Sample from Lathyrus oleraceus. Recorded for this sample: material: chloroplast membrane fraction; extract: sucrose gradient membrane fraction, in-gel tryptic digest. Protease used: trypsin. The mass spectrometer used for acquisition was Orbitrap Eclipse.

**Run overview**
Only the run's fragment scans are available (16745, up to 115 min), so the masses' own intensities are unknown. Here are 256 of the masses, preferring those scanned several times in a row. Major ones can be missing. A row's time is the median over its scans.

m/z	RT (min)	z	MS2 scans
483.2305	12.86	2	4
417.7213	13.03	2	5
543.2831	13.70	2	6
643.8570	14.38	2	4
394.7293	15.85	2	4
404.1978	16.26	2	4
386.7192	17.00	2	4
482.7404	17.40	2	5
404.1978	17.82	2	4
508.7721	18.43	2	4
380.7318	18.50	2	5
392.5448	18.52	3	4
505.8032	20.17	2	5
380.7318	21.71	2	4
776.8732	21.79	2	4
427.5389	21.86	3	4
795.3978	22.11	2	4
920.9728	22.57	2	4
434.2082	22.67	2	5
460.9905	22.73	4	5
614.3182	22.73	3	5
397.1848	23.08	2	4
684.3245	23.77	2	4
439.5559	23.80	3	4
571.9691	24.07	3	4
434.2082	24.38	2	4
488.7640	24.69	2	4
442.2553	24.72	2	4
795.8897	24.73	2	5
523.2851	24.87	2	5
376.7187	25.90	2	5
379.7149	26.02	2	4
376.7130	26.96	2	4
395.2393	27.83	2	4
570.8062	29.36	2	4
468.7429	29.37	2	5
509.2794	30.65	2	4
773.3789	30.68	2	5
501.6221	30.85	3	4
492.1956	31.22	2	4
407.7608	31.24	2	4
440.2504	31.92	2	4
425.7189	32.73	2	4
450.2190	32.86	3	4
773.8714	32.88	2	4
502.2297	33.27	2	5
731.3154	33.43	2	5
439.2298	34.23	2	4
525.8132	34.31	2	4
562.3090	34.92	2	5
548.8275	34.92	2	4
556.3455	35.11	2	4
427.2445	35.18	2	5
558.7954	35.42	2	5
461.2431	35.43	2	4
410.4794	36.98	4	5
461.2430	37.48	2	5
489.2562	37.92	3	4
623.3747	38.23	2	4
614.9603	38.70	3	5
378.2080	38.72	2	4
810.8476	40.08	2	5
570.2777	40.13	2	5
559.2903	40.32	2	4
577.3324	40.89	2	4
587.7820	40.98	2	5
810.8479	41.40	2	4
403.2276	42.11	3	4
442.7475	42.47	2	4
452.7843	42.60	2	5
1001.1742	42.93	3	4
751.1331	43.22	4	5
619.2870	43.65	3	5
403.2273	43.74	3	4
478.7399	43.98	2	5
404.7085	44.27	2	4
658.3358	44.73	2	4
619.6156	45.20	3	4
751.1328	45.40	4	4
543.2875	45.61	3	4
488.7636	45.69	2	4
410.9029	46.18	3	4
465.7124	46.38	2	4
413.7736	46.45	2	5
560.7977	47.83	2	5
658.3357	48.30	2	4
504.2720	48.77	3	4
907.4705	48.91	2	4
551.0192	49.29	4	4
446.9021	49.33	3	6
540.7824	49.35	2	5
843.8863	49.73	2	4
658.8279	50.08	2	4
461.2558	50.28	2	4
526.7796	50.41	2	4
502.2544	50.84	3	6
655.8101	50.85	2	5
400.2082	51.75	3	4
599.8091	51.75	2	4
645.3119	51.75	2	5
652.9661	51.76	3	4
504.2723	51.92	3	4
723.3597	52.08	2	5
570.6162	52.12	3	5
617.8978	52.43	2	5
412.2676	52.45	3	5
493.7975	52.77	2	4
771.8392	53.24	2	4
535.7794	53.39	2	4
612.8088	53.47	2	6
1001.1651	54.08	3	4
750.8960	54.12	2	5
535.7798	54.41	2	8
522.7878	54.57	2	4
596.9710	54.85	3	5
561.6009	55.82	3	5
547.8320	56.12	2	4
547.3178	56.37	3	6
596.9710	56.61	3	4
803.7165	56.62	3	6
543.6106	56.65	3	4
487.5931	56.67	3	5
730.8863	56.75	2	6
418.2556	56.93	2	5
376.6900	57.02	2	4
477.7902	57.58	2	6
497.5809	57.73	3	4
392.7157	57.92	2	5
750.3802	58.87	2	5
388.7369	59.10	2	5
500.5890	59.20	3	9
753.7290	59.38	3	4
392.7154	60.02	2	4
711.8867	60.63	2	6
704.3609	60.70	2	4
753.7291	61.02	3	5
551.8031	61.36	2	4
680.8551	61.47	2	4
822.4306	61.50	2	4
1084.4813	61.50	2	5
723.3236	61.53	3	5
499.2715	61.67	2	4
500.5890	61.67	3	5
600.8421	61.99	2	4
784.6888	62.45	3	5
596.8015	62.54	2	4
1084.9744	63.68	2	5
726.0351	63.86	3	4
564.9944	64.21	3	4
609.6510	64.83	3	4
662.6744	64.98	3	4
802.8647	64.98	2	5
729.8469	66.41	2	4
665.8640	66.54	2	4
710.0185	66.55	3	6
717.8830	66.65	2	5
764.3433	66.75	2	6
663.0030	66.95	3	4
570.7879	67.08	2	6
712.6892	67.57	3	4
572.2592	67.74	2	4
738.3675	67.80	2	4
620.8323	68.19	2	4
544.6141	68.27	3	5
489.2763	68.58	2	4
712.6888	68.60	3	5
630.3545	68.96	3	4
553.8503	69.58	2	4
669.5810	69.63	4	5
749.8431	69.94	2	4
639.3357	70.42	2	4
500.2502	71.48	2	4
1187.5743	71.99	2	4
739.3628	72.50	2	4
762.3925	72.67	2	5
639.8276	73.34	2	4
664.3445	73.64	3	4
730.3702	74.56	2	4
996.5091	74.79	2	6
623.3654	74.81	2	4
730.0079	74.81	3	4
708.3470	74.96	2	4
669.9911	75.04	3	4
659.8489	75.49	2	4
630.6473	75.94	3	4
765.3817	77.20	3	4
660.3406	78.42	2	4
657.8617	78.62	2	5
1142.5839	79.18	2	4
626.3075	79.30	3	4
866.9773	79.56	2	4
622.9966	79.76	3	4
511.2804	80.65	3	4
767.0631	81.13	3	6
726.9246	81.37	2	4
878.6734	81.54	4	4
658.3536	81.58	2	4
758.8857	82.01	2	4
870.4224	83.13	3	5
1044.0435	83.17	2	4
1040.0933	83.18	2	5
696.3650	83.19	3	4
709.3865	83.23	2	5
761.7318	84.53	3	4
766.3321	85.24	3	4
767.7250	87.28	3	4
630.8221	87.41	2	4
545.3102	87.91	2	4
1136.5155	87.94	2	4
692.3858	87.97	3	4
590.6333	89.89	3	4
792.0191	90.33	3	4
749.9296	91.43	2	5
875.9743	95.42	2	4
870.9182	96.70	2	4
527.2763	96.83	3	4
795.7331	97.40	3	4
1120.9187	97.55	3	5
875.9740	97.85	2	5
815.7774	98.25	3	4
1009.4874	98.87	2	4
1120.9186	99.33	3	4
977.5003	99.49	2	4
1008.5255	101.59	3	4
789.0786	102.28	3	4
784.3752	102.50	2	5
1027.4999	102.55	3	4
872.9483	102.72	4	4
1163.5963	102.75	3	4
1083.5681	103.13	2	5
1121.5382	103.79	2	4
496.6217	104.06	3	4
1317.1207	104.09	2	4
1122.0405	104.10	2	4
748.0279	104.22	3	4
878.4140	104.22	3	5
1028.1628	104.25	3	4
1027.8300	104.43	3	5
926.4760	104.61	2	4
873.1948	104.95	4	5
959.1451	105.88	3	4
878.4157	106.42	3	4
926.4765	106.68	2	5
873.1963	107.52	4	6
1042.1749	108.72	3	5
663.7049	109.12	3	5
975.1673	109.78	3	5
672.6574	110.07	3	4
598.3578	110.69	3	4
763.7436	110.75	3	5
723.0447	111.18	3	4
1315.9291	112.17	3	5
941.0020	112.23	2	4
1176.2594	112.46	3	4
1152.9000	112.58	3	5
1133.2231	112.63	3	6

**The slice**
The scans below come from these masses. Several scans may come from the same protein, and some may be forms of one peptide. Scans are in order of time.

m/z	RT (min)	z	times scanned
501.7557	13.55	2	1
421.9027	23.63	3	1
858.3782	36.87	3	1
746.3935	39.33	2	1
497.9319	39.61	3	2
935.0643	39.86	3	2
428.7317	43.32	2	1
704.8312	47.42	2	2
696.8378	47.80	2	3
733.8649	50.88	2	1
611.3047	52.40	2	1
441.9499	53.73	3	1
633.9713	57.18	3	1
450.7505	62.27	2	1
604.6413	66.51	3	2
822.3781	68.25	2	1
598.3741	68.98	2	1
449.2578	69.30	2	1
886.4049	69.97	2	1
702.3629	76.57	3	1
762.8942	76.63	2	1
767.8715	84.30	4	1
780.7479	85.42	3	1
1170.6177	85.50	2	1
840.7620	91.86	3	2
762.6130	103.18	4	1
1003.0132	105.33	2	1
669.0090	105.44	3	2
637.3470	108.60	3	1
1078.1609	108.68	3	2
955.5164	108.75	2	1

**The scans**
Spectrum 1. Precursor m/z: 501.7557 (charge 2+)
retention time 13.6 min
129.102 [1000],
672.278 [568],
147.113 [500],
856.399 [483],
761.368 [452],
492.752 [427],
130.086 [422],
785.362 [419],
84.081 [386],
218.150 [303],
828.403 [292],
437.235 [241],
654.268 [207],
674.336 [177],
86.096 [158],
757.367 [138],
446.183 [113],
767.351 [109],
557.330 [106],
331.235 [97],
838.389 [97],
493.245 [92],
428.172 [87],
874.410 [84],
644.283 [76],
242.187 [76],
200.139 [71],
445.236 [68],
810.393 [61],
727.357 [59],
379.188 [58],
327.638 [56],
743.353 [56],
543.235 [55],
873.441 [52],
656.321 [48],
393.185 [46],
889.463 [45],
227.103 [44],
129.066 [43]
Rank 1: EC[Carbamidomethyl]RPELAK, 0.99
From: Violaxanthin de-epoxidase (KIW84_030223, A0A9D4XP18)
Fragment ions:
m/z 147.11: y1
m/z 218.15: y2
m/z 331.24: y3
m/z 557.33: y5
m/z 437.24: y7++
m/z 446.18: b3
m/z 543.24: b4
m/z 672.28: b5
m/z 785.36: b6
m/z 393.19: b6++
m/z 856.40: b7
m/z 129.10: y1-H2O
m/z 130.09: y1-NH3
m/z 200.14: y2-H2O
m/z 428.17: b3-H2O
m/z 654.27: b5-H2O
m/z 327.64: b5-H2O++
m/z 767.35: b6-H2O
m/z 838.39: b7-H2O
m/z 644.28: a5
m/z 757.37: a6
m/z 828.40: a7
m/z 492.75: precursor-H2O++
m/z 493.25: precursor-NH3++
m/z 227.10: internal PE
m/z 84.08: imm(K-NH3)
m/z 86.10: imm(L/I)

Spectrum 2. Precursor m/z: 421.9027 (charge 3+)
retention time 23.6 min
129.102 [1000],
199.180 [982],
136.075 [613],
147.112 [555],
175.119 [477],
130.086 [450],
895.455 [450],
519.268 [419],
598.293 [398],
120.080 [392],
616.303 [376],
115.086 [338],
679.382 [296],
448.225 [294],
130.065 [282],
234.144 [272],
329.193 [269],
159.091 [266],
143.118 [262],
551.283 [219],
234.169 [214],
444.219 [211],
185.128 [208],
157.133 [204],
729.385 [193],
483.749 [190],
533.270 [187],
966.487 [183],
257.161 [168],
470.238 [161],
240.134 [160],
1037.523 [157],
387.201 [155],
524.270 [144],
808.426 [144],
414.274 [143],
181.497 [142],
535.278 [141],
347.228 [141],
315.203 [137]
Rank 1: IIAASEKEFQK, 0.99
From: Uncharacterized protein (KIW84_034204, A0A9D4Y2V5)
Fragment ions:
m/z 147.11: y1
m/z 551.28: y4
m/z 679.38: y5
m/z 808.43: y6
m/z 895.46: y7
m/z 448.23: y7++
m/z 966.49: y8
m/z 483.75: y8++
m/z 1037.52: y9
m/z 519.27: y9++
m/z 129.10: y1-H2O
m/z 130.09: y1-NH3
m/z 257.16: y2-H2O
m/z 533.27: y4-H2O
m/z 199.18: a2
m/z 157.13: internal IA-CO
m/z 185.13: internal IA
m/z 120.08: imm(F)

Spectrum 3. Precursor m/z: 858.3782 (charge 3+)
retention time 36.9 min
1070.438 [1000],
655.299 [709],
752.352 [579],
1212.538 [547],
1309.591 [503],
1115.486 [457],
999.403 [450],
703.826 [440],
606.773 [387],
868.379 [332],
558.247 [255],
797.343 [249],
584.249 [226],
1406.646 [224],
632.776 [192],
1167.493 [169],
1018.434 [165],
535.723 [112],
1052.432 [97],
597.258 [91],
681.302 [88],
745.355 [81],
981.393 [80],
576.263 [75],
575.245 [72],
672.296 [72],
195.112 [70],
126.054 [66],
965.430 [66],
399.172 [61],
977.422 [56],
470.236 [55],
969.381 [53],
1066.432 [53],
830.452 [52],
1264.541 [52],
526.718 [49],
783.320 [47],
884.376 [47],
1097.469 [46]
Rank 1: SDPTRDPDDAPPPPPPETDAGDADK, 0.90
From: Outer envelope membrane protein (OM14, Q41041)
Fragment ions:
m/z 576.26: y6
m/z 1018.43: y10
m/z 1115.49: y11
m/z 558.25: y11++
m/z 1212.54: y12
m/z 606.77: y12++
m/z 1309.59: y13
m/z 655.30: y13++
m/z 1406.65: y14
m/z 703.83: y14++
m/z 752.35: y15++
m/z 672.30: b6
m/z 884.38: b8
m/z 999.40: b9
m/z 1070.44: b10
m/z 535.72: b10++
m/z 1167.49: b11
m/z 584.25: b11++
m/z 1264.54: b12
m/z 632.78: b12++
m/z 681.30: b13++
m/z 1097.47: y11-H2O
m/z 981.39: b9-H2O
m/z 1052.43: b10-H2O
m/z 526.72: b10-H2O++
m/z 575.25: b11-H2O++
m/z 195.11: internal PP
m/z 470.24: internal DPTR

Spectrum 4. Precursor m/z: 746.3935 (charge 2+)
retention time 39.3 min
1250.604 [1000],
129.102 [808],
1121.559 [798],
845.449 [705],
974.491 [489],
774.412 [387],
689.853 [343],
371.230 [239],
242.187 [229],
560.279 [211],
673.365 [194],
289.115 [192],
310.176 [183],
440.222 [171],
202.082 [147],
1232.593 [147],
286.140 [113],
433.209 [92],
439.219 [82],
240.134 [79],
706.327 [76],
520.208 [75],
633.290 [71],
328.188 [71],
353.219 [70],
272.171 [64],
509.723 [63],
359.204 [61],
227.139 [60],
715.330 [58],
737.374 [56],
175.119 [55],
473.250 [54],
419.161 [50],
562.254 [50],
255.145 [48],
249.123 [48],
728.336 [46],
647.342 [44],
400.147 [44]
Rank 1: LKEFEATLSNSPR, 0.99
From: Uncharacterized protein (KIW84_076871, A0A9D5A003)
Fragment ions:
m/z 175.12: y1
m/z 272.17: y2
m/z 359.20: y3
m/z 473.25: y4
m/z 560.28: y5
m/z 673.37: y6
m/z 774.41: y7
m/z 845.45: y8
m/z 974.49: y9
m/z 1121.56: y10
m/z 1250.60: y11
m/z 689.85: y12++
m/z 242.19: b2
m/z 371.23: b3
m/z 647.34: b5
m/z 255.15: y2-NH3
m/z 1232.59: y11-H2O
m/z 353.22: b3-H2O
m/z 202.08: internal SN
m/z 289.12: internal SNS

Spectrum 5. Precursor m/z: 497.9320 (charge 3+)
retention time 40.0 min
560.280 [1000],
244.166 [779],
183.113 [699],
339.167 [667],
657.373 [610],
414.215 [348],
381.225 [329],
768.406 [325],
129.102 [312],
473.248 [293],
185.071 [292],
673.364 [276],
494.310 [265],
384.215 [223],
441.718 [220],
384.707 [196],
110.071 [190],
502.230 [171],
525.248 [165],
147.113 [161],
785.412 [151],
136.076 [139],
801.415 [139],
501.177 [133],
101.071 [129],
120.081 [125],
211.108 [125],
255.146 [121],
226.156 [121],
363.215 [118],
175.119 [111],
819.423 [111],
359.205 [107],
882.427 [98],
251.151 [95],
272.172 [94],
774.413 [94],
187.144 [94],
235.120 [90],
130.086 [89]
Same neutral mass as scan 4, at another charge. Recurring here: scan 4's y1, y2, y3, y4, y5, y6 and y7.
Rank 1: LKEFEATLSNSPR, 0.99
From: Uncharacterized protein (KIW84_076871, A0A9D5A003)
Fragment ions:
m/z 175.12: y1
m/z 272.17: y2
m/z 359.21: y3
m/z 473.25: y4
m/z 560.28: y5
m/z 673.36: y6
m/z 774.41: y7
m/z 819.42: b7
m/z 255.15: y2-NH3
m/z 801.42: b7-H2O
m/z 120.08: imm(F)

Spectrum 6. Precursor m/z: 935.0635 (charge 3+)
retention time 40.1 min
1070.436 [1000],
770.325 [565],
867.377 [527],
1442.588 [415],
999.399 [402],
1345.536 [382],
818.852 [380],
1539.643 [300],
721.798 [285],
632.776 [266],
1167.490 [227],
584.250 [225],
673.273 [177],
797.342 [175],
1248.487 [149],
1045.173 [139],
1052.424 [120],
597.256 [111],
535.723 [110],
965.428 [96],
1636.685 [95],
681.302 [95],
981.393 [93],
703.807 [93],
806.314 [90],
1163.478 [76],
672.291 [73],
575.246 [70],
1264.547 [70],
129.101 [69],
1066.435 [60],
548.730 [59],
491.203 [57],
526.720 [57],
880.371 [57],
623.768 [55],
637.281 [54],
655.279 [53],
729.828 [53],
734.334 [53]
Against scan 3, this peptide measures about 230.06 Da heavier. Shared peaks include that scan's b9, b10, b10++, b11, b11++, b12, b12++ and b13++. Shifted by that mass, divided by the ion's charge: that scan's y6 to 806.31 (y8 here), y10 to 1248.49 (y12 here), y11 to 1345.54 (y13 here), y11++ to 673.27 (y13++ here), y12 to 1442.59 (y14 here).
Rank 1: SDPTRDPDDAPPPPPPETDAGDADKDD, 0.90
From: Outer envelope membrane protein (OM14, Q41041)
Fragment ions:
m/z 806.31: y8
m/z 1248.49: y12
m/z 1345.54: y13
m/z 673.27: y13++
m/z 1442.59: y14
m/z 721.80: y14++
m/z 1539.64: y15
m/z 770.33: y15++
m/z 1636.69: y16
m/z 818.85: y16++
m/z 867.38: y17++
m/z 672.29: b6
m/z 999.40: b9
m/z 1070.44: b10
m/z 535.72: b10++
m/z 1167.49: b11
m/z 584.25: b11++
m/z 1264.55: b12
m/z 632.78: b12++
m/z 681.30: b13++
m/z 729.83: b14++
m/z 981.39: b9-H2O
m/z 491.20: b9-H2O++
m/z 1052.42: b10-H2O
m/z 526.72: b10-H2O++
m/z 575.25: b11-H2O++
m/z 623.77: b12-H2O++
m/z 637.28: internal PPPETD

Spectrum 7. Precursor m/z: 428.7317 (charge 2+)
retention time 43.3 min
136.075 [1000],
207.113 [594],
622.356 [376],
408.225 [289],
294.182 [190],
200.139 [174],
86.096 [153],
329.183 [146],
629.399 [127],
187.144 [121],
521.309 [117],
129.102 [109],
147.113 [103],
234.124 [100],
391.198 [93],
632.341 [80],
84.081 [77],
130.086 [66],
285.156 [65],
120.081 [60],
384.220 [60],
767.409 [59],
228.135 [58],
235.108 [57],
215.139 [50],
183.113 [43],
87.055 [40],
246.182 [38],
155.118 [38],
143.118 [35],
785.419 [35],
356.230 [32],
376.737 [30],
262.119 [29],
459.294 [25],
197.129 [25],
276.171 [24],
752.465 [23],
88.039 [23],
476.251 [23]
Rank 1: AYTINFK, 0.99
From: Uncharacterized protein (KIW84_013052, A0A9D5GXH4)
Fragment ions:
m/z 147.11: y1
m/z 294.18: y2
m/z 408.23: y3
m/z 521.31: y4
m/z 622.36: y5
m/z 785.42: y6
m/z 235.11: b2
m/z 129.10: y1-H2O
m/z 130.09: y1-NH3
m/z 276.17: y2-H2O
m/z 391.20: y3-NH3
m/z 767.41: y6-H2O
m/z 207.11: a2
m/z 187.14: internal TI-CO
m/z 197.13: internal TI-H2O
m/z 200.14: internal IN-CO
m/z 215.14: internal TI
m/z 228.14: internal IN
m/z 234.12: internal NF-CO
m/z 262.12: internal NF
m/z 329.18: internal TIN
m/z 476.25: internal TINF
m/z 84.08: imm(K-NH3)
m/z 86.10: imm(L/I)
m/z 87.06: imm(N)
m/z 120.08: imm(F)
m/z 136.08: imm(Y)

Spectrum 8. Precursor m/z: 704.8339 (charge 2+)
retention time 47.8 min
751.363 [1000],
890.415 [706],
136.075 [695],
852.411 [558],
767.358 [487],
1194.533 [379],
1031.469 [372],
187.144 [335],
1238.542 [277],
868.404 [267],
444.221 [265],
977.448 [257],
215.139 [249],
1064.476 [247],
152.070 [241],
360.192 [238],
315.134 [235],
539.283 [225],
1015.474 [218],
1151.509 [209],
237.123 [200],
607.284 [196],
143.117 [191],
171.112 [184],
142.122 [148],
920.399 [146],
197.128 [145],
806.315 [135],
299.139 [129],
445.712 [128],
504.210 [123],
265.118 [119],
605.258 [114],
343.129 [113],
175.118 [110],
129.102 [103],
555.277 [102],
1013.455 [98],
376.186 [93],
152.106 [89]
Rank 1: LTYYTP[Oxidation]DYQTK, 0.45; else other, 0.55
From: Ribulose bisphosphate carboxylase large chain (rbcL, P04717), if the peptide is right
Fragment ions:
m/z 539.28: y4
m/z 767.36: y6
m/z 868.40: y7
m/z 1031.47: y8
m/z 1194.53: y9
m/z 215.14: b2
m/z 129.10: y1-H2O
m/z 1013.46: y8-H2O
m/z 197.13: b2-H2O
m/z 360.19: b3-H2O
m/z 187.14: a2
m/z 136.08: imm(Y)

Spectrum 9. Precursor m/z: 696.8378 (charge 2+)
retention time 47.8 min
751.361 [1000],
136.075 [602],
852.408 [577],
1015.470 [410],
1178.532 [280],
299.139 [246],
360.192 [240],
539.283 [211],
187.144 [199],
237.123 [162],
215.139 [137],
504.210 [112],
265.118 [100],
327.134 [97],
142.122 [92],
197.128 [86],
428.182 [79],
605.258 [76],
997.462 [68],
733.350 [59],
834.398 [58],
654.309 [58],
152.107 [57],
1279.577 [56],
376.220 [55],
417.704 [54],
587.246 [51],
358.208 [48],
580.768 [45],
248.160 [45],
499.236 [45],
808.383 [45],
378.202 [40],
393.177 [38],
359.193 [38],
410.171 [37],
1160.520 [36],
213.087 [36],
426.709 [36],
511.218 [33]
Rank 1: LTYYTPDYQTK, 0.99
From: Ribulose bisphosphate carboxylase large chain (rbcL, P04717)
Fragment ions:
m/z 248.16: y2
m/z 376.22: y3
m/z 539.28: y4
m/z 654.31: y5
m/z 751.36: y6
m/z 852.41: y7
m/z 426.71: y7++
m/z 1015.47: y8
m/z 1178.53: y9
m/z 1279.58: y10
m/z 215.14: b2
m/z 378.20: b3
m/z 358.21: y3-H2O
m/z 359.19: y3-NH3
m/z 733.35: y6-H2O
m/z 834.40: y7-H2O
m/z 417.70: y7-H2O++
m/z 997.46: y8-H2O
m/z 499.24: y8-H2O++
m/z 1160.52: y9-H2O
m/z 580.77: y9-H2O++
m/z 197.13: b2-H2O
m/z 360.19: b3-H2O
m/z 187.14: a2
m/z 213.09: internal PD
m/z 237.12: internal TY-CO
m/z 265.12: internal TY
m/z 299.14: internal YY-CO
m/z 327.13: internal YY
m/z 393.18: internal YQT
m/z 410.17: internal TYY-H2O
m/z 428.18: internal TYY
m/z 504.21: internal PDYQ
m/z 605.26: internal PDYQT
m/z 136.08: imm(Y)

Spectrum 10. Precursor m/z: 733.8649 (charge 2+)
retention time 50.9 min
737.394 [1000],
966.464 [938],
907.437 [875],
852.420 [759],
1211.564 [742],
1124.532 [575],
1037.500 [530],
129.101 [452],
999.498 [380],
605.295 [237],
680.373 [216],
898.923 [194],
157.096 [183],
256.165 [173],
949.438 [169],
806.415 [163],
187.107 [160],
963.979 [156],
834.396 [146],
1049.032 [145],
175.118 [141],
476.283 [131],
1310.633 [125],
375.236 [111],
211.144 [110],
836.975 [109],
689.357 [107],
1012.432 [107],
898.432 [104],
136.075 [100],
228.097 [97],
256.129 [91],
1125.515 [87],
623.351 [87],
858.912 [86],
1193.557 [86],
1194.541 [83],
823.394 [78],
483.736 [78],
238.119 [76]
Rank 1: GVVSSANN[Deamidated]GGFTSIR, 0.99
From: UOS1 (Q8S4X1)
Fragment ions:
m/z 175.12: y1
m/z 375.24: y3
m/z 476.28: y4
m/z 623.35: y5
m/z 680.37: y6
m/z 737.39: y7
m/z 852.42: y8
m/z 966.46: y9
m/z 483.74: y9++
m/z 1037.50: y10
m/z 1124.53: y11
m/z 1211.56: y12
m/z 1310.63: y13
m/z 157.10: b2
m/z 256.17: b3
m/z 949.44: y9-NH3
m/z 1193.56: y12-H2O
m/z 1194.54: y12-NH3
m/z 129.10: a2
m/z 187.11: internal VS

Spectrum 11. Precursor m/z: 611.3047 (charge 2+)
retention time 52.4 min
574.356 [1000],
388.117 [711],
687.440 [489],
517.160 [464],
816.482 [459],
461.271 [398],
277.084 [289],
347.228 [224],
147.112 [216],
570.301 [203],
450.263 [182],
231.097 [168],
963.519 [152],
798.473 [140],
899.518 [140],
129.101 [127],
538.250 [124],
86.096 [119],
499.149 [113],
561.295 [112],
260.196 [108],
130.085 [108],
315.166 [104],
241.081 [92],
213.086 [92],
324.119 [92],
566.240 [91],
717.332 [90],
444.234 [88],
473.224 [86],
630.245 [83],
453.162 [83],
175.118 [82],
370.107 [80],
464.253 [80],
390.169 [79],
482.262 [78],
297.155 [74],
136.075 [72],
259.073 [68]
Rank 1: EEM[Oxidation]EILNSLK, 0.99
From: Violaxanthin de-epoxidase (KIW84_030223, A0A9D4XP18)
Fragment ions:
m/z 147.11: y1
m/z 260.20: y2
m/z 347.23: y3
m/z 461.27: y4
m/z 574.36: y5
m/z 687.44: y6
m/z 816.48: y7
m/z 963.52: y8
m/z 482.26: y8++
m/z 129.10: y1-H2O
m/z 130.09: y1-NH3
m/z 798.47: y7-H2O
m/z 899.52: y8-CH4SO
m/z 450.26: y8-CH4SO++
m/z 241.08: b2-H2O
m/z 388.12: b3-H2O
m/z 517.16: b4-H2O
m/z 630.25: b5-H2O
m/z 231.10: a2
m/z 259.07: internal EM[Oxidation]-H2O
m/z 277.08: internal EM[Oxidation]
m/z 297.16: internal LNS-H2O
m/z 315.17: internal LNS
m/z 390.17: internal M[Oxidation]EI
m/z 86.10: imm(L/I)

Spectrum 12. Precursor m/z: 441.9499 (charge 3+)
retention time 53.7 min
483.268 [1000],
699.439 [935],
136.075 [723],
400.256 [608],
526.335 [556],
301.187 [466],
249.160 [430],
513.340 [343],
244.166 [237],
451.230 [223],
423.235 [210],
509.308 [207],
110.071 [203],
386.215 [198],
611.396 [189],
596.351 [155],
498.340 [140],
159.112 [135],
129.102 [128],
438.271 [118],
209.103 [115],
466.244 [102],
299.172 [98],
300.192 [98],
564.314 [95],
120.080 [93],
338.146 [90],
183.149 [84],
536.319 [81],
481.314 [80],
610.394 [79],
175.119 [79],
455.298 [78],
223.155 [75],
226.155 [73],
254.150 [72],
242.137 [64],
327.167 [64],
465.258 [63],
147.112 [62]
Rank 1: KVINAVSVIVGPK, 0.99
From: UOS1 (Q8S4X1)
Fragment ions:
m/z 147.11: y1
m/z 244.17: y2
m/z 301.19: y3
m/z 400.26: y4
m/z 513.34: y5
m/z 699.44: y7
m/z 455.30: b4
m/z 526.34: b5
m/z 129.10: y1-H2O
m/z 226.16: y2-H2O
m/z 438.27: b4-NH3
m/z 509.31: b5-NH3
m/z 498.34: a5
m/z 254.15: internal VGP
m/z 299.17: internal INA
m/z 300.19: internal SVI

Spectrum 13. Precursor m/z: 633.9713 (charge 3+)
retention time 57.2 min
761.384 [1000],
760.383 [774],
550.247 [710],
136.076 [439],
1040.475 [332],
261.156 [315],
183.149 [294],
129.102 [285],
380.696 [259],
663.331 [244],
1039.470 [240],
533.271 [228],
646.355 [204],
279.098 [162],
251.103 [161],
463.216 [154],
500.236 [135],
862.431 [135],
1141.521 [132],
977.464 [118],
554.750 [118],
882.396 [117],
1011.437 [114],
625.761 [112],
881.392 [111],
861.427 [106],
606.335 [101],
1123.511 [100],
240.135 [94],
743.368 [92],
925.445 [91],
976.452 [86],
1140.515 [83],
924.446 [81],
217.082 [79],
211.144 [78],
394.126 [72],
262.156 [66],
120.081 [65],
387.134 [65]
Rank 1: KEFGAIDYDTPISSDNK, 0.99
From: Uncharacterized protein (KIW84_076871, A0A9D5A003)
Fragment ions:
m/z 261.16: y2
m/z 463.22: y4
m/z 550.25: y5
m/z 663.33: y6
m/z 760.38: y7
m/z 380.70: y7++
m/z 861.43: y8
m/z 976.45: y9
m/z 533.27: b5
m/z 646.36: b6
m/z 761.38: b7
m/z 924.45: b8
m/z 1039.47: b9
m/z 1140.52: b10
m/z 129.10: y1-H2O
m/z 240.14: b2-H2O
m/z 743.37: b7-H2O
m/z 183.15: internal PI-CO
m/z 211.14: internal PI
m/z 217.08: internal DT
m/z 251.10: internal DY-CO
m/z 279.10: internal DY
m/z 394.13: internal DYD
m/z 500.24: internal PISSD
m/z 120.08: imm(F)
m/z 136.08: imm(Y)
m/z 925.45: b8 iso1

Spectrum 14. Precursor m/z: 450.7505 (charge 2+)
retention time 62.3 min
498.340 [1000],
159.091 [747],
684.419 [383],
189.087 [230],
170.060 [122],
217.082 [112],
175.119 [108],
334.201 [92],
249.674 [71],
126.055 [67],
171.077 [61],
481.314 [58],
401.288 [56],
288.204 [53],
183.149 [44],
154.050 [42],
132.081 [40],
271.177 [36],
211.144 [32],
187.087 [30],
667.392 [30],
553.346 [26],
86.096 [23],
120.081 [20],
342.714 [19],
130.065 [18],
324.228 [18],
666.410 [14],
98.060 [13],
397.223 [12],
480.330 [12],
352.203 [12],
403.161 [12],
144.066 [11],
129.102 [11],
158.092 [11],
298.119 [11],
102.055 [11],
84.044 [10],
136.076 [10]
Rank 1: SEWPILR, 0.99
From: CAAX prenyl protease 2/Lysostaphin resistance protein A-like domain-containing protein (KIW84_043986, A0A9D4XGP5)
Fragment ions:
m/z 175.12: y1
m/z 288.20: y2
m/z 401.29: y3
m/z 498.34: y4
m/z 249.67: y4++
m/z 684.42: y5
m/z 342.71: y5++
m/z 217.08: b2
m/z 403.16: b3
m/z 158.09: y1-NH3
m/z 271.18: y2-NH3
m/z 480.33: y4-H2O
m/z 481.31: y4-NH3
m/z 667.39: y5-NH3
m/z 334.20: y5-NH3++
m/z 189.09: a2
m/z 183.15: internal PI-CO
m/z 211.14: internal PI
m/z 324.23: internal PIL
m/z 397.22: internal WPI
m/z 84.04: imm(E-H2O)
m/z 86.10: imm(L/I)
m/z 102.06: imm(E)
m/z 159.09: imm(W)

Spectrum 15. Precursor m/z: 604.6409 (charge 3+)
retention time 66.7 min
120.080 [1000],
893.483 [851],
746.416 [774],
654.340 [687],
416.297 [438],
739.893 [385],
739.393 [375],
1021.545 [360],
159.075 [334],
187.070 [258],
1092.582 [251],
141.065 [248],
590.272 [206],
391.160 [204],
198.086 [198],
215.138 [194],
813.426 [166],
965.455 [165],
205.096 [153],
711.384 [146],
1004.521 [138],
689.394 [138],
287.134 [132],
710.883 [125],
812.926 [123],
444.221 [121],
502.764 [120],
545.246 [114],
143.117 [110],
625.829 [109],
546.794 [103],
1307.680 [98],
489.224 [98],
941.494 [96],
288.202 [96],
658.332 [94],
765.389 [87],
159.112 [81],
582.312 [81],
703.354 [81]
Rank 1: unidentified
A peptide near this m/z would explain some peaks: GEFGIGSAAQFGSADLRK (3+, m/z 604.31): b2 187.07, b4 391.16, y3 416.30, y6 689.39, y7 746.42, y8 893.48, y9 1021.55, y10 1092.58

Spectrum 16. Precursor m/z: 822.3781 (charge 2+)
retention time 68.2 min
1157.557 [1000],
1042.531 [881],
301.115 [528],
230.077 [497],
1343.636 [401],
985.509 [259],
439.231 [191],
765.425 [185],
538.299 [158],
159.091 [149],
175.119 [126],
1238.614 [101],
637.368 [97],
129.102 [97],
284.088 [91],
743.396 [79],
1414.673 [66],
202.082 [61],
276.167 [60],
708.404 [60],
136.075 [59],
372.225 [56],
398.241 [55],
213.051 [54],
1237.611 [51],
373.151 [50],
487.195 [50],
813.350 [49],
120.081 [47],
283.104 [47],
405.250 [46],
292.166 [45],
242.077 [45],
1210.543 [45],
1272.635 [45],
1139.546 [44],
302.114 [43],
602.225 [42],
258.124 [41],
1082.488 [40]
Rank 1: NDAWDGYGGAVVYTR, 0.99
From: Violaxanthin de-epoxidase (KIW84_030223, A0A9D4XP18)
Fragment ions:
m/z 175.12: y1
m/z 276.17: y2
m/z 439.23: y3
m/z 538.30: y4
m/z 637.37: y5
m/z 708.40: y6
m/z 765.43: y7
m/z 985.51: y9
m/z 1042.53: y10
m/z 1157.56: y11
m/z 1343.64: y12
m/z 1414.67: y13
m/z 230.08: b2
m/z 301.12: b3
m/z 487.20: b4
m/z 602.23: b5
m/z 1139.55: y11-H2O
m/z 213.05: b2-NH3
m/z 283.10: b3-H2O
m/z 284.09: b3-NH3
m/z 202.08: a2
m/z 258.12: internal AW
m/z 302.11: internal WD
m/z 373.15: internal DAW
m/z 136.08: imm(Y)
m/z 159.09: imm(W)

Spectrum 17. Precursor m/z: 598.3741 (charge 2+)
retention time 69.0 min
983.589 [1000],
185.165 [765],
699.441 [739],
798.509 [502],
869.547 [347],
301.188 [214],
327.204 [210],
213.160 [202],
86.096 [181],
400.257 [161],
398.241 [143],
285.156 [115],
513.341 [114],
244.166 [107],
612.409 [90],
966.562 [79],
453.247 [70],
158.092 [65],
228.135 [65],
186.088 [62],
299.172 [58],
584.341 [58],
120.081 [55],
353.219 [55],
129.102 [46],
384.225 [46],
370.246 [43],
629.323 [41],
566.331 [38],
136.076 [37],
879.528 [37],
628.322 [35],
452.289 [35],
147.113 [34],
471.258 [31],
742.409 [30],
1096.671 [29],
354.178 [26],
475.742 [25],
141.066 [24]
Against scan 12, the neutral mass is about 128.09 Da lighter. Shared peaks include that scan's y1, y2, y3, y4, y5 and y7. Moved by the same mass: that scan's b4 to 327.20 (b3 here), b5 to 398.24 (b4 here).
Rank 1: VINAVSVIVGPK, 0.99
From: UOS1 (Q8S4X1)
Fragment ions:
m/z 147.11: y1
m/z 244.17: y2
m/z 301.19: y3
m/z 400.26: y4
m/z 513.34: y5
m/z 612.41: y6
m/z 699.44: y7
m/z 798.51: y8
m/z 869.55: y9
m/z 983.59: y10
m/z 1096.67: y11
m/z 213.16: b2
m/z 327.20: b3
m/z 398.24: b4
m/z 584.34: b6
m/z 129.10: y1-H2O
m/z 966.56: y10-NH3
m/z 566.33: b6-H2O
m/z 185.17: a2
m/z 370.25: a4
m/z 158.09: internal NA-CO
m/z 186.09: internal NA
m/z 228.14: internal IN
m/z 285.16: internal NAV
m/z 299.17: internal INA
m/z 86.10: imm(L/I)

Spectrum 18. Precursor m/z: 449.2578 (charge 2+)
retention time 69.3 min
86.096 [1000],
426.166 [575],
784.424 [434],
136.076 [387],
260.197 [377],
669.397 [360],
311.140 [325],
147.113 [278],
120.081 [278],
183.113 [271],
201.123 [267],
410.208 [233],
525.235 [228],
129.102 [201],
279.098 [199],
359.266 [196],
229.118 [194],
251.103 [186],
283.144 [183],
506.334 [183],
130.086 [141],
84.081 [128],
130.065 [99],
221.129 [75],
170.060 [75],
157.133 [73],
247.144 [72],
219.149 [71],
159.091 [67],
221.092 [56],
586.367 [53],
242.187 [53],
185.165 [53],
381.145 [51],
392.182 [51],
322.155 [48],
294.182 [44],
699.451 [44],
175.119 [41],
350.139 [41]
Rank 1: LDYFVIK, 0.99
From: Methyltransferase type 11 domain-containing protein (KIW84_035182, A0A9D4Y325)
Fragment ions:
m/z 147.11: y1
m/z 260.20: y2
m/z 359.27: y3
m/z 506.33: y4
m/z 669.40: y5
m/z 784.42: y6
m/z 229.12: b2
m/z 392.18: b3
m/z 129.10: y1-H2O
m/z 130.09: y1-NH3
m/z 242.19: y2-H2O
m/z 201.12: a2
m/z 219.15: internal FV-CO
m/z 247.14: internal FV
m/z 251.10: internal DY-CO
m/z 279.10: internal DY
m/z 283.14: internal YF-CO
m/z 311.14: internal YF
m/z 410.21: internal YFV
m/z 426.17: internal DYF
m/z 525.24: internal DYFV
m/z 84.08: imm(K-NH3)
m/z 86.10: imm(L/I)
m/z 120.08: imm(F)
m/z 136.08: imm(Y)

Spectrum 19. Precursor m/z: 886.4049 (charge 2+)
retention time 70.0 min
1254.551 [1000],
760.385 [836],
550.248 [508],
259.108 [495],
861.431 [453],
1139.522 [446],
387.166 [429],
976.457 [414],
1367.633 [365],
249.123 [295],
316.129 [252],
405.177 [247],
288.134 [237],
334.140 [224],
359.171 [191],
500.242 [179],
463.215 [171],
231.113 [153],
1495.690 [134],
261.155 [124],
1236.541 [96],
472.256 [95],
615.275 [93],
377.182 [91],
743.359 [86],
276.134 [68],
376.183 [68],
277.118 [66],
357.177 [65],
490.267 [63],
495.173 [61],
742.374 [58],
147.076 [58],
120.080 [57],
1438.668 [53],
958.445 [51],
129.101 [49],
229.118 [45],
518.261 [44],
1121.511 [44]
Relative to scan 13, the neutral mass is about 128.10 Da lighter. Shared peaks include that scan's y2, y4, y5, y7, y8 and y9. Shifted by that mass: scan 13's b5 to 405.18 (b4 here), b6 to 518.26 (b5 here).
Rank 1: EFGAIDYDTPISSDNK, 0.99
From: Uncharacterized protein (KIW84_076871, A0A9D5A003)
Fragment ions:
m/z 261.16: y2
m/z 376.18: y3
m/z 463.22: y4
m/z 550.25: y5
m/z 760.39: y7
m/z 861.43: y8
m/z 976.46: y9
m/z 1139.52: y10
m/z 1254.55: y11
m/z 1367.63: y12
m/z 1438.67: y13
m/z 1495.69: y14
m/z 277.12: b2
m/z 334.14: b3
m/z 405.18: b4
m/z 518.26: b5
m/z 129.10: y1-H2O
m/z 742.37: y7-H2O
m/z 743.36: y7-NH3
m/z 958.45: y9-H2O
m/z 1121.51: y10-H2O
m/z 1236.54: y11-H2O
m/z 259.11: b2-H2O
m/z 316.13: b3-H2O
m/z 387.17: b4-H2O
m/z 615.28: b6-H2O
m/z 249.12: a2
m/z 377.18: a4
m/z 490.27: a5
m/z 229.12: internal ID
m/z 276.13: internal FGA
m/z 357.18: internal GAID
m/z 495.17: internal DYDT
m/z 120.08: imm(F)

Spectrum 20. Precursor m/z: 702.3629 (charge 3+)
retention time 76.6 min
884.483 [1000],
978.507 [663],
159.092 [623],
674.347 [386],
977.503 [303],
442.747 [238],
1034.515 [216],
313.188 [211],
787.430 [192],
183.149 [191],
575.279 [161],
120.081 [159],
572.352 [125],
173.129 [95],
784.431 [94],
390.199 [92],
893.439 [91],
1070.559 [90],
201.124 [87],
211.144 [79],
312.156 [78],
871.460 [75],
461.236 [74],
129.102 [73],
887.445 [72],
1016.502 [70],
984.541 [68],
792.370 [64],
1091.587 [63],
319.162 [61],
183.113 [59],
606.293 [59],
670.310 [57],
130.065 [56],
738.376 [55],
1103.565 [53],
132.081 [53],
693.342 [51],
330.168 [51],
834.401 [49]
Rank 1: VTEVNKDTFWPIVNAAGDK isolated at M+1, 0.99
From: Thioredoxin F-type, chloroplastic (P29450)
Fragment ions:
m/z 319.16: y3
m/z 390.20: y4
m/z 461.24: y5
m/z 575.28: y6
m/z 674.35: y7
m/z 787.43: y8
m/z 884.48: y9
m/z 442.75: y9++
m/z 1070.56: y10
m/z 201.12: b2
m/z 330.17: b3
m/z 887.45: b8
m/z 1034.52: b9
m/z 129.10: y1-H2O
m/z 183.11: b2-H2O
m/z 312.16: b3-H2O
m/z 1016.50: b9-H2O
m/z 173.13: a2
m/z 183.15: internal PI-CO
m/z 211.14: internal PI
m/z 120.08: imm(F)
m/z 159.09: imm(W)

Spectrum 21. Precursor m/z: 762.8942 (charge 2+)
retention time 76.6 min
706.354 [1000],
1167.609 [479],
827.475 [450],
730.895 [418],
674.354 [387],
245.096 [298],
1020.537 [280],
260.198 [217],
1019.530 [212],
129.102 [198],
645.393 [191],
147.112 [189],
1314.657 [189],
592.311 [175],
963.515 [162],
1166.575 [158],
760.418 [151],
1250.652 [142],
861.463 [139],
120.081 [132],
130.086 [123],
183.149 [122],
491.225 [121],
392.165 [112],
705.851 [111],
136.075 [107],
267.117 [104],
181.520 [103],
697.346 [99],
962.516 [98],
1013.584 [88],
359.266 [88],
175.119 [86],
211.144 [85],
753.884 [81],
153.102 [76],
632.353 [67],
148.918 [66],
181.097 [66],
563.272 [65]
Rank 1: unknown
A peptide near this m/z would explain some peaks: LPM[Oxidation]FGTTDASQVLK (2+, m/z 762.39): y1 147.11, b2 211.14, y2 260.20, y3 359.27, y6 645.39, y7 760.42, y8 861.46, y9 962.52

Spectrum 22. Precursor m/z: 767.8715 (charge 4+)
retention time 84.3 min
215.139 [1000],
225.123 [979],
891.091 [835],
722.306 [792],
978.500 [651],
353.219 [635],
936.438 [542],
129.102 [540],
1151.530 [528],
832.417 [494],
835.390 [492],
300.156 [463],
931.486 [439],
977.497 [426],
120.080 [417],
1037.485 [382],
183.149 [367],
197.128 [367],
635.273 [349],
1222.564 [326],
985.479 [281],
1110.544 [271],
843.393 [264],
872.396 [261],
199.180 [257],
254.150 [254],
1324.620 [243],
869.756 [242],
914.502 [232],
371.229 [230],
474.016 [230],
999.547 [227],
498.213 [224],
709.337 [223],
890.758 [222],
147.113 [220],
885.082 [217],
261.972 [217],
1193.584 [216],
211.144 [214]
Rank 1: ELGVPIVM[Oxidation]HDYLTGGFTANTTLSHYC[Carbamidomethyl]R, 0.90
From: Ribulose bisphosphate carboxylase large chain (rbcL, P04717)
Fragment ions:
m/z 498.21: y3
m/z 635.27: y4
m/z 722.31: y5
m/z 835.39: y6
m/z 936.44: y7
m/z 1037.49: y8
m/z 1151.53: y9
m/z 1222.56: y10
m/z 843.39: y15++
m/z 890.76: y23+++
m/z 300.16: b3
m/z 225.12: b2-H2O
m/z 215.14: a2
m/z 183.15: internal PI-CO
m/z 197.13: internal VP
m/z 211.14: internal PI
m/z 254.15: internal GVP
m/z 709.34: internal PIVM[Oxidation]HD
m/z 120.08: imm(F)

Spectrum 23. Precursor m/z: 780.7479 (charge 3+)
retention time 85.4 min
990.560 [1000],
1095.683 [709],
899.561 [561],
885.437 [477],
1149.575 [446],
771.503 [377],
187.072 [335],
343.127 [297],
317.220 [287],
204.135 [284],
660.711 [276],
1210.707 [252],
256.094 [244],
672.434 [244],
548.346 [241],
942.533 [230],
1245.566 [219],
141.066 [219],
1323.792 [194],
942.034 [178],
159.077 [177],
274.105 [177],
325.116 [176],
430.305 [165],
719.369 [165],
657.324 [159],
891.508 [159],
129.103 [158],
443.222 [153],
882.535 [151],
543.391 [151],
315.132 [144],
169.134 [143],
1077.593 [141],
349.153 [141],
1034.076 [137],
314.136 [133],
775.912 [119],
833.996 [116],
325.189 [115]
Rank 1: ADSSPTDSQKLDPVQVELLLGK, 0.99
From: Uncharacterized protein (KIW84_076871, A0A9D5A003)
Fragment ions:
m/z 204.14: y2
m/z 317.22: y3
m/z 430.31: y4
m/z 543.39: y5
m/z 672.43: y6
m/z 771.50: y7
m/z 899.56: y8
m/z 1095.68: y10
m/z 548.35: y10++
m/z 1210.71: y11
m/z 1323.79: y12
m/z 834.00: y15++
m/z 891.51: y16++
m/z 942.03: y17++
m/z 990.56: y18++
m/z 1034.08: y19++
m/z 1077.59: y20++
m/z 187.07: b2
m/z 274.11: b3
m/z 1245.57: b12
m/z 129.10: y1-H2O
m/z 882.54: y8-NH3
m/z 256.09: b3-H2O
m/z 343.13: b4-H2O
m/z 159.08: a2
m/z 314.14: internal PTD
m/z 325.19: internal PVQ
m/z 657.32: internal PTDSQK
m/z 942.53: y17++ iso1

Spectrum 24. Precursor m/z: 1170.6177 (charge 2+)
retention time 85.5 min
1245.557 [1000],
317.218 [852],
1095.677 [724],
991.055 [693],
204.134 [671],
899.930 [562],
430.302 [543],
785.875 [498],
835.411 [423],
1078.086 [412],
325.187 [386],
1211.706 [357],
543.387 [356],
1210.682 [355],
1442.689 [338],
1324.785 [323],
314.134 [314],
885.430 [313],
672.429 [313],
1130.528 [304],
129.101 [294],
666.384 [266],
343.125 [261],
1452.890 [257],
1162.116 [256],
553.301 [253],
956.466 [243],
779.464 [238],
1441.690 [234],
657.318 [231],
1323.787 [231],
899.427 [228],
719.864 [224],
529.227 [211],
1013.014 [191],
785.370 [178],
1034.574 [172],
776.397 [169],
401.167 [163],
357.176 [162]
The same neutral mass as scan 23, in a different charge state and at about the same time. Recurring here: scan 23's b12, y2, y3, y4, y5, y6, y10 and y12.
Rank 1: ADSSPTDSQKLDPVQVELLLGK, 0.90
From: Uncharacterized protein (KIW84_076871, A0A9D5A003)
Fragment ions:
m/z 204.13: y2
m/z 317.22: y3
m/z 430.30: y4
m/z 543.39: y5
m/z 672.43: y6
m/z 1095.68: y10
m/z 1323.79: y12
m/z 1130.53: b11
m/z 1245.56: b12
m/z 1441.69: b14
m/z 785.37: b15++
m/z 899.43: b17++
m/z 129.10: y1-H2O
m/z 343.13: b4-H2O
m/z 1162.12: precursor-NH3++
m/z 314.13: internal PTD
m/z 325.19: internal PVQ
m/z 357.18: internal QVE
m/z 401.17: internal SPTD
m/z 529.23: internal PTDSQ
m/z 553.30: internal PVQVE
m/z 657.32: internal PTDSQK
m/z 666.38: internal PVQVEL
m/z 1324.79: y12 iso1
m/z 1442.69: b14 iso1

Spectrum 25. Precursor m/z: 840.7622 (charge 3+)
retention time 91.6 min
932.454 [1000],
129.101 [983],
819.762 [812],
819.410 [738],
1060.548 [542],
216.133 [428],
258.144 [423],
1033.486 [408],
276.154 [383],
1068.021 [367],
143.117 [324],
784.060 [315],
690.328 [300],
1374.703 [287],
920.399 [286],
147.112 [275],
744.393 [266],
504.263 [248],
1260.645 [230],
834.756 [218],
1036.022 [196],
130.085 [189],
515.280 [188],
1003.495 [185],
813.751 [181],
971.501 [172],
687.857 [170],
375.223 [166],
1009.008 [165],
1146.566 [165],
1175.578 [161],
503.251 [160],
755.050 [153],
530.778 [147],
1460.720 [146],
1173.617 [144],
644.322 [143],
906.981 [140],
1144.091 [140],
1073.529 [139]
Rank 1: GLSKEEM[Oxidation]EILNSLKLEADEVEK, 0.99
From: Violaxanthin de-epoxidase (KIW84_030223, A0A9D4XP18)
Fragment ions:
m/z 147.11: y1
m/z 276.15: y2
m/z 375.22: y3
m/z 504.26: y4
m/z 690.33: y6
m/z 932.45: y8
m/z 1060.55: y9
m/z 530.78: y9++
m/z 1374.70: y12
m/z 687.86: y12++
m/z 744.39: y13++
m/z 1003.50: y17++
m/z 1068.02: y18++
m/z 755.05: y19+++
m/z 1175.58: y20++
m/z 784.06: y20+++
m/z 258.14: b3
m/z 515.28: b5
m/z 644.32: b6
m/z 920.40: b8
m/z 1033.49: b9
m/z 1146.57: b10
m/z 1460.72: b13
m/z 1009.01: b18++
m/z 1073.53: b19++
m/z 129.10: y1-H2O
m/z 130.09: y1-NH3
m/z 971.50: y17-CH4SO++
m/z 1036.02: y18-CH4SO++
m/z 143.12: a2
m/z 834.76: precursor-H2O+++
m/z 216.13: internal SK
m/z 503.25: internal M[Oxidation]EIL

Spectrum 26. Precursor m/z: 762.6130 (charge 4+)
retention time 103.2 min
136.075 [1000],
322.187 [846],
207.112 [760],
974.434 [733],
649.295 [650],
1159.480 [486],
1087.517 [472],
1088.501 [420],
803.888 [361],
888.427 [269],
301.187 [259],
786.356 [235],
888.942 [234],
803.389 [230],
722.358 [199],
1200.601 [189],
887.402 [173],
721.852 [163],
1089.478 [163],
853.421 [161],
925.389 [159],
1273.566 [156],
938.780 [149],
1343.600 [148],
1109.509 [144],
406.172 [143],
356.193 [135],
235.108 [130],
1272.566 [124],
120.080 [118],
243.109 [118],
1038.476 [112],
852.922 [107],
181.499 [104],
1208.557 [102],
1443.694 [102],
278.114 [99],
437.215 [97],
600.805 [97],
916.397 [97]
Rank 1: AYSDWGHVGDAIAVYNQLISTHPDDFR, 0.99
From: Uncharacterized protein (KIW84_076871, A0A9D5A003)
Fragment ions:
m/z 322.19: y2
m/z 437.22: y3
m/z 649.30: y5
m/z 786.36: y6
m/z 887.40: y7
m/z 974.43: y8
m/z 1087.52: y9
m/z 1200.60: y10
m/z 600.81: y10++
m/z 803.39: y13++
m/z 852.92: y14++
m/z 235.11: b2
m/z 916.40: b8
m/z 1159.48: b11
m/z 1272.57: b12
m/z 1343.60: b13
m/z 207.11: a2
m/z 243.11: internal NQ
m/z 278.11: internal YN
m/z 356.19: internal NQL
m/z 406.17: internal YNQ
m/z 120.08: imm(F)
m/z 136.08: imm(Y)
m/z 803.89: y13++ iso1
m/z 853.42: y14++ iso1
m/z 1273.57: b12 iso1

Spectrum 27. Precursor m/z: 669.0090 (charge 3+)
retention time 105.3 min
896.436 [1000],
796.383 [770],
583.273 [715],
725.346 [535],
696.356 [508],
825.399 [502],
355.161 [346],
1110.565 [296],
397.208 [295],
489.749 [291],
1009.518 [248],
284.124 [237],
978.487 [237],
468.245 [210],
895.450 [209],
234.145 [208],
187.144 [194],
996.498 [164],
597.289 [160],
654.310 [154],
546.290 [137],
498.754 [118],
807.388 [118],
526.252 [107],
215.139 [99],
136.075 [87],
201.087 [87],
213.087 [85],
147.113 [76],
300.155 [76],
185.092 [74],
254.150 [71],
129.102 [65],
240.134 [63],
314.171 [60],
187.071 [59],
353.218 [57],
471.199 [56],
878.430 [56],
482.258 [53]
Rank 1: DPAAIEGAAVTLAELGEYSK, 0.98
From: Uncharacterized protein (KIW84_076871, A0A9D5A003)
Fragment ions:
m/z 147.11: y1
m/z 234.15: y2
m/z 397.21: y3
m/z 526.25: y4
m/z 583.27: y5
m/z 696.36: y6
m/z 825.40: y7
m/z 896.44: y8
m/z 1009.52: y9
m/z 1110.57: y10
m/z 213.09: b2
m/z 284.12: b3
m/z 355.16: b4
m/z 468.25: b5
m/z 597.29: b6
m/z 654.31: b7
m/z 725.35: b8
m/z 796.38: b9
m/z 895.45: b10
m/z 996.50: b11
m/z 129.10: y1-H2O
m/z 807.39: y7-H2O
m/z 878.43: y8-H2O
m/z 978.49: b11-H2O
m/z 185.09: a2
m/z 187.07: internal EG
m/z 187.14: internal TL-CO
m/z 201.09: internal AE
m/z 215.14: internal TL
m/z 240.13: internal PAA
m/z 300.16: internal IEG
m/z 314.17: internal AIE
m/z 353.22: internal PAAI
m/z 482.26: internal PAAIE
m/z 136.08: imm(Y)

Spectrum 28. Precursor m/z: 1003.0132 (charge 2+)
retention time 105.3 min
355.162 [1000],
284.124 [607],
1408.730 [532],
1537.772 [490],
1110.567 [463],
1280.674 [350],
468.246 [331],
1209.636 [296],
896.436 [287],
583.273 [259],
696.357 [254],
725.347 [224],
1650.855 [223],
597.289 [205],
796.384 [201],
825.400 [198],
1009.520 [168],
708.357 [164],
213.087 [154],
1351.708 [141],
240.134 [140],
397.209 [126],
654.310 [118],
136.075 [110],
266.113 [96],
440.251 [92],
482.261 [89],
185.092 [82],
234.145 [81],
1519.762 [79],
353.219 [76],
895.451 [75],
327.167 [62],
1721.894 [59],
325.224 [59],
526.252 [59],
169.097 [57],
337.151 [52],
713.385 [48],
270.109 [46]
The same neutral mass as scan 27, at another charge and at about the same time. The peaks in common include scan 27's y3, y4, y5, y6, y7, y8, y9 and y10.
Rank 1: DPAAIEGAAVTLAELGEYSK, 0.99
From: Uncharacterized protein (KIW84_076871, A0A9D5A003)
Fragment ions:
m/z 234.15: y2
m/z 397.21: y3
m/z 526.25: y4
m/z 583.27: y5
m/z 696.36: y6
m/z 825.40: y7
m/z 896.44: y8
m/z 1009.52: y9
m/z 1110.57: y10
m/z 1209.64: y11
m/z 1280.67: y12
m/z 1351.71: y13
m/z 1408.73: y14
m/z 1537.77: y15
m/z 1650.86: y16
m/z 1721.89: y17
m/z 213.09: b2
m/z 284.12: b3
m/z 355.16: b4
m/z 468.25: b5
m/z 597.29: b6
m/z 654.31: b7
m/z 725.35: b8
m/z 796.38: b9
m/z 895.45: b10
m/z 1519.76: y15-H2O
m/z 266.11: b3-H2O
m/z 337.15: b4-H2O
m/z 185.09: a2
m/z 327.17: a4
m/z 440.25: a5
m/z 169.10: internal PA
m/z 240.13: internal PAA
m/z 353.22: internal PAAI
m/z 482.26: internal PAAIE
m/z 136.08: imm(Y)

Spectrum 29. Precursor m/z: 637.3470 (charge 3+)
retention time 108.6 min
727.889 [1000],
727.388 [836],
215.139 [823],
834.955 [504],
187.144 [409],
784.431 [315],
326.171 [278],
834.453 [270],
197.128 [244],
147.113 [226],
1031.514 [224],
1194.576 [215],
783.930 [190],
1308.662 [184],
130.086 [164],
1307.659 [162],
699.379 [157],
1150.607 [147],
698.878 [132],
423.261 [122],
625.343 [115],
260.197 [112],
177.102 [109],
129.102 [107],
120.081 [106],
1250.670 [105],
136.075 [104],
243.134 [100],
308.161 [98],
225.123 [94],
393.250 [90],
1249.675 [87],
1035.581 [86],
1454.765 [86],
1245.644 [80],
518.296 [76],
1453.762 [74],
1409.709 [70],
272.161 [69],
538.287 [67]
Rank 1: EITLGFVDLLRDDYIK, 0.99
From: Ribulose bisphosphate carboxylase large chain (rbcL, P04717)
Fragment ions:
m/z 147.11: y1
m/z 260.20: y2
m/z 423.26: y3
m/z 538.29: y4
m/z 1035.58: y8
m/z 518.30: y8++
m/z 1150.61: y9
m/z 1249.68: y10
m/z 625.34: y10++
m/z 698.88: y11++
m/z 1453.76: y12
m/z 727.39: y12++
m/z 783.93: y13++
m/z 834.45: y14++
m/z 243.13: b2
m/z 129.10: y1-H2O
m/z 130.09: y1-NH3
m/z 225.12: b2-H2O
m/z 326.17: b3-H2O
m/z 215.14: a2
m/z 272.16: internal TLG
m/z 120.08: imm(F)
m/z 136.08: imm(Y)
m/z 699.38: y11++ iso1
m/z 727.89: y12++ iso1
m/z 784.43: y13++ iso1
m/z 834.96: y14++ iso1
m/z 1250.67: y10 iso1
m/z 1454.77: y12 iso1

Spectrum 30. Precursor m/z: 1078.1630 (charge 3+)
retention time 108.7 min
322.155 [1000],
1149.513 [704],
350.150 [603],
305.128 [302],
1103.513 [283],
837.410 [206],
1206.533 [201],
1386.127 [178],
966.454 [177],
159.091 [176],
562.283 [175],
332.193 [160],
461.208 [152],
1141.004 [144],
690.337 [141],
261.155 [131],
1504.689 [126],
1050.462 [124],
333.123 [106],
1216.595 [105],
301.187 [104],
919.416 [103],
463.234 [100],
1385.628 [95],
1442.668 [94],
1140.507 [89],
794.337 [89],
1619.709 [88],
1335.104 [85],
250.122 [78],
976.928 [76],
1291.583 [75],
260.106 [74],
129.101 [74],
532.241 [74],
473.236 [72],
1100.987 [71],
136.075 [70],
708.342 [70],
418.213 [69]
Rank 1: WYITSGLNPTFDAFDC[Carbamidomethyl]QLHEFQTEANK, 0.99
From: Violaxanthin de-epoxidase (KIW84_030223, A0A9D4XP18)
Fragment ions:
m/z 261.16: y2
m/z 332.19: y3
m/z 562.28: y5
m/z 690.34: y6
m/z 837.41: y7
m/z 966.45: y8
m/z 1103.51: y9
m/z 1216.60: y10
m/z 1504.69: y12
m/z 1619.71: y13
m/z 919.42: y15++
m/z 976.93: y16++
m/z 1050.46: y17++
m/z 1100.99: y18++
m/z 1149.51: y19++
m/z 1206.53: y20++
m/z 1291.58: y22++
m/z 1335.10: y23++
m/z 1385.63: y24++
m/z 350.15: b2
m/z 463.23: b3
m/z 708.34: b6
m/z 129.10: y1-H2O
m/z 1140.51: y19-H2O++
m/z 1141.00: y19-NH3++
m/z 322.16: a2
m/z 532.24: internal PTFDA
m/z 136.08: imm(Y)
m/z 159.09: imm(W)
m/z 1386.13: y24++ iso1

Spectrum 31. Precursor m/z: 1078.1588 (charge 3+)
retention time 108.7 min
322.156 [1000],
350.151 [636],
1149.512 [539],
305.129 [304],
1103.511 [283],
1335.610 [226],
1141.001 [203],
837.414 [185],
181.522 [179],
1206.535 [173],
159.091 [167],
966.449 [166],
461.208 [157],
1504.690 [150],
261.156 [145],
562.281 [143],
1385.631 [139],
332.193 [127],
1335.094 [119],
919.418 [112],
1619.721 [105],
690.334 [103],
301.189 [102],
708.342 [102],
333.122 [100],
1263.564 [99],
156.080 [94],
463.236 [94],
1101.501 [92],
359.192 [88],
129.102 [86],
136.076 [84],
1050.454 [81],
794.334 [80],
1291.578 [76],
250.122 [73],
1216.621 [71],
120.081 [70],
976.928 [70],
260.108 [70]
Same precursor as scan 30 and at about the same time. Shared peaks include scan 30's y15++, y16++, y17++, y19++, y20++, y22++, y23++ and y24++.
Rank 1: WYITSGLNPTFDAFDC[Carbamidomethyl]QLHEFQTEANK, 0.99
From: Violaxanthin de-epoxidase (KIW84_030223, A0A9D4XP18)
Fragment ions:
m/z 261.16: y2
m/z 332.19: y3
m/z 562.28: y5
m/z 690.33: y6
m/z 837.41: y7
m/z 966.45: y8
m/z 1103.51: y9
m/z 1504.69: y12
m/z 1619.72: y13
m/z 919.42: y15++
m/z 976.93: y16++
m/z 1050.45: y17++
m/z 1149.51: y19++
m/z 1206.54: y20++
m/z 1291.58: y22++
m/z 1335.09: y23++
m/z 1385.63: y24++
m/z 350.15: b2
m/z 463.24: b3
m/z 708.34: b6
m/z 129.10: y1-H2O
m/z 1141.00: y19-NH3++
m/z 1263.56: b21-NH3++
m/z 322.16: a2
m/z 359.19: internal ITSG
m/z 120.08: imm(F)
m/z 136.08: imm(Y)
m/z 159.09: imm(W)

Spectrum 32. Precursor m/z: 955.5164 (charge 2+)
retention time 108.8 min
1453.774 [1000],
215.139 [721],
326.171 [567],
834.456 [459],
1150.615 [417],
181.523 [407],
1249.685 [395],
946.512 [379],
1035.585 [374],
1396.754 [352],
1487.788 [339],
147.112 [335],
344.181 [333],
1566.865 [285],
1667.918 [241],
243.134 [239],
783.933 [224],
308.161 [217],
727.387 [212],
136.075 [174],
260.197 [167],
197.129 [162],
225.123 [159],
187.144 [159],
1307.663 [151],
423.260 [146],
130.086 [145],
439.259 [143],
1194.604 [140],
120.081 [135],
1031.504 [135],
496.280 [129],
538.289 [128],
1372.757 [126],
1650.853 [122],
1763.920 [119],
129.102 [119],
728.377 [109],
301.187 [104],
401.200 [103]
The same neutral mass as scan 29, in a different charge state and at about the same time. Recurring here: scan 29's y4, y8, y9, y10, y12, y12++, y13++ and y14++.
Rank 1: EITLGFVDLLRDDYIK, 0.99
From: Ribulose bisphosphate carboxylase large chain (rbcL, P04717)
Fragment ions:
m/z 147.11: y1
m/z 260.20: y2
m/z 423.26: y3
m/z 538.29: y4
m/z 1035.59: y8
m/z 1150.62: y9
m/z 1249.69: y10
m/z 1396.75: y11
m/z 1453.77: y12
m/z 727.39: y12++
m/z 1566.87: y13
m/z 783.93: y13++
m/z 1667.92: y14
m/z 834.46: y14++
m/z 243.13: b2
m/z 344.18: b3
m/z 1372.76: b12
m/z 1487.79: b13
m/z 1650.85: b14
m/z 1763.92: b15
m/z 129.10: y1-H2O
m/z 130.09: y1-NH3
m/z 225.12: b2-H2O
m/z 326.17: b3-H2O
m/z 439.26: b4-H2O
m/z 496.28: b5-H2O
m/z 215.14: a2
m/z 946.51: precursor-H2O++
m/z 120.08: imm(F)
m/z 136.08: imm(Y)

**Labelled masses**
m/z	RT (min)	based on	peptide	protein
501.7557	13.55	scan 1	EC[Carbamidomethyl]RPELAK	Violaxanthin de-epoxidase (A0A9D4XP18)
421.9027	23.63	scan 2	IIAASEKEFQK	Uncharacterized protein (A0A9D4Y2V5)
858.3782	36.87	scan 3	SDPTRDPDDAPPPPPPETDAGDADK	OM14
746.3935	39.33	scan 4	LKEFEATLSNSPR	Uncharacterized protein (A0A9D5A003)
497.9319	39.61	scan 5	LKEFEATLSNSPR	Uncharacterized protein (A0A9D5A003)
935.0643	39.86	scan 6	SDPTRDPDDAPPPPPPETDAGDADKDD	OM14
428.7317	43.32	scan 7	AYTINFK	Uncharacterized protein (A0A9D5GXH4)
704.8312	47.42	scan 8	LTYYTP[Oxidation]DYQTK (only a guess)	rbcL, if the peptide is right
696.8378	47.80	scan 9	LTYYTPDYQTK	rbcL
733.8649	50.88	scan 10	GVVSSANN[Deamidated]GGFTSIR	UOS1 (Q8S4X1)
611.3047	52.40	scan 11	EEM[Oxidation]EILNSLK	Violaxanthin de-epoxidase (A0A9D4XP18)
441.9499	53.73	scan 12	KVINAVSVIVGPK	UOS1 (Q8S4X1)
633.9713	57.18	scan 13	KEFGAIDYDTPISSDNK	Uncharacterized protein (A0A9D5A003)
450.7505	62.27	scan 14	SEWPILR	CAAX prenyl protease 2/Lysostaphin resistance protein A-like domain-containing protein (A0A9D4XGP5)
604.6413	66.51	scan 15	unlabelled	-
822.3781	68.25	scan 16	NDAWDGYGGAVVYTR	Violaxanthin de-epoxidase (A0A9D4XP18)
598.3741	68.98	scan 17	VINAVSVIVGPK	UOS1 (Q8S4X1)
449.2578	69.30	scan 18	LDYFVIK	Methyltransferase type 11 domain-containing protein (A0A9D4Y325)
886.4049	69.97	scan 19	EFGAIDYDTPISSDNK	Uncharacterized protein (A0A9D5A003)
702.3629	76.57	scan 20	VTEVNKDTFWPIVNAAGDK isolated at M+1	Thioredoxin F-type, chloroplastic (P29450)
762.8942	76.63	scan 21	unlabelled	-
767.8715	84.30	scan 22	ELGVPIVM[Oxidation]HDYLTGGFTANTTLSHYC[Carbamidomethyl]R	rbcL
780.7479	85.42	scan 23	ADSSPTDSQKLDPVQVELLLGK	Uncharacterized protein (A0A9D5A003)
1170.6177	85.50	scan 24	ADSSPTDSQKLDPVQVELLLGK	Uncharacterized protein (A0A9D5A003)
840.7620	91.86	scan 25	GLSKEEM[Oxidation]EILNSLKLEADEVEK	Violaxanthin de-epoxidase (A0A9D4XP18)
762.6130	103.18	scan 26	AYSDWGHVGDAIAVYNQLISTHPDDFR	Uncharacterized protein (A0A9D5A003)
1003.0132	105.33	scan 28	DPAAIEGAAVTLAELGEYSK	Uncharacterized protein (A0A9D5A003)
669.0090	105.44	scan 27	DPAAIEGAAVTLAELGEYSK	Uncharacterized protein (A0A9D5A003)
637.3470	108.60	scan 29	EITLGFVDLLRDDYIK	rbcL
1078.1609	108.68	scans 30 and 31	WYITSGLNPTFDAFDC[Carbamidomethyl]QLHEFQTEANK	Violaxanthin de-epoxidase (A0A9D4XP18)
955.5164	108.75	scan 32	EITLGFVDLLRDDYIK	rbcL

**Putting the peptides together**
- Scans 1, 11, 16, 25, 30 and 31: 5 peptides of Violaxanthin de-epoxidase (KIW84_030223, A0A9D4XP18). These scans cover residues 136-143, 226-252, 324-338 and 434-455 of its 467 residues.
- Scans 3 and 6: 2 peptides of Outer envelope membrane protein (OM14, Q41041). These scans cover residues 39-65 of its 65 residues.
- Scans 4, 5, 13, 19, 23, 24, 26, 27 and 28: 6 peptides of Uncharacterized protein (KIW84_076871, A0A9D5A003). These scans cover residues 118-134, 189-221 and 311-359 of its 436 residues.
- Scans 9, 22, 29 and 32: 3 peptides of Ribulose bisphosphate carboxylase large chain (rbcL, P04717). These scans cover residues 22-32, 259-285 and 340-355 of its 475 residues. Scan 8 may belong here too.
- Scans 10, 12 and 17: 3 peptides of UOS1 (Q8S4X1). These scans cover residues 214-226 and 326-340 of its 620 residues.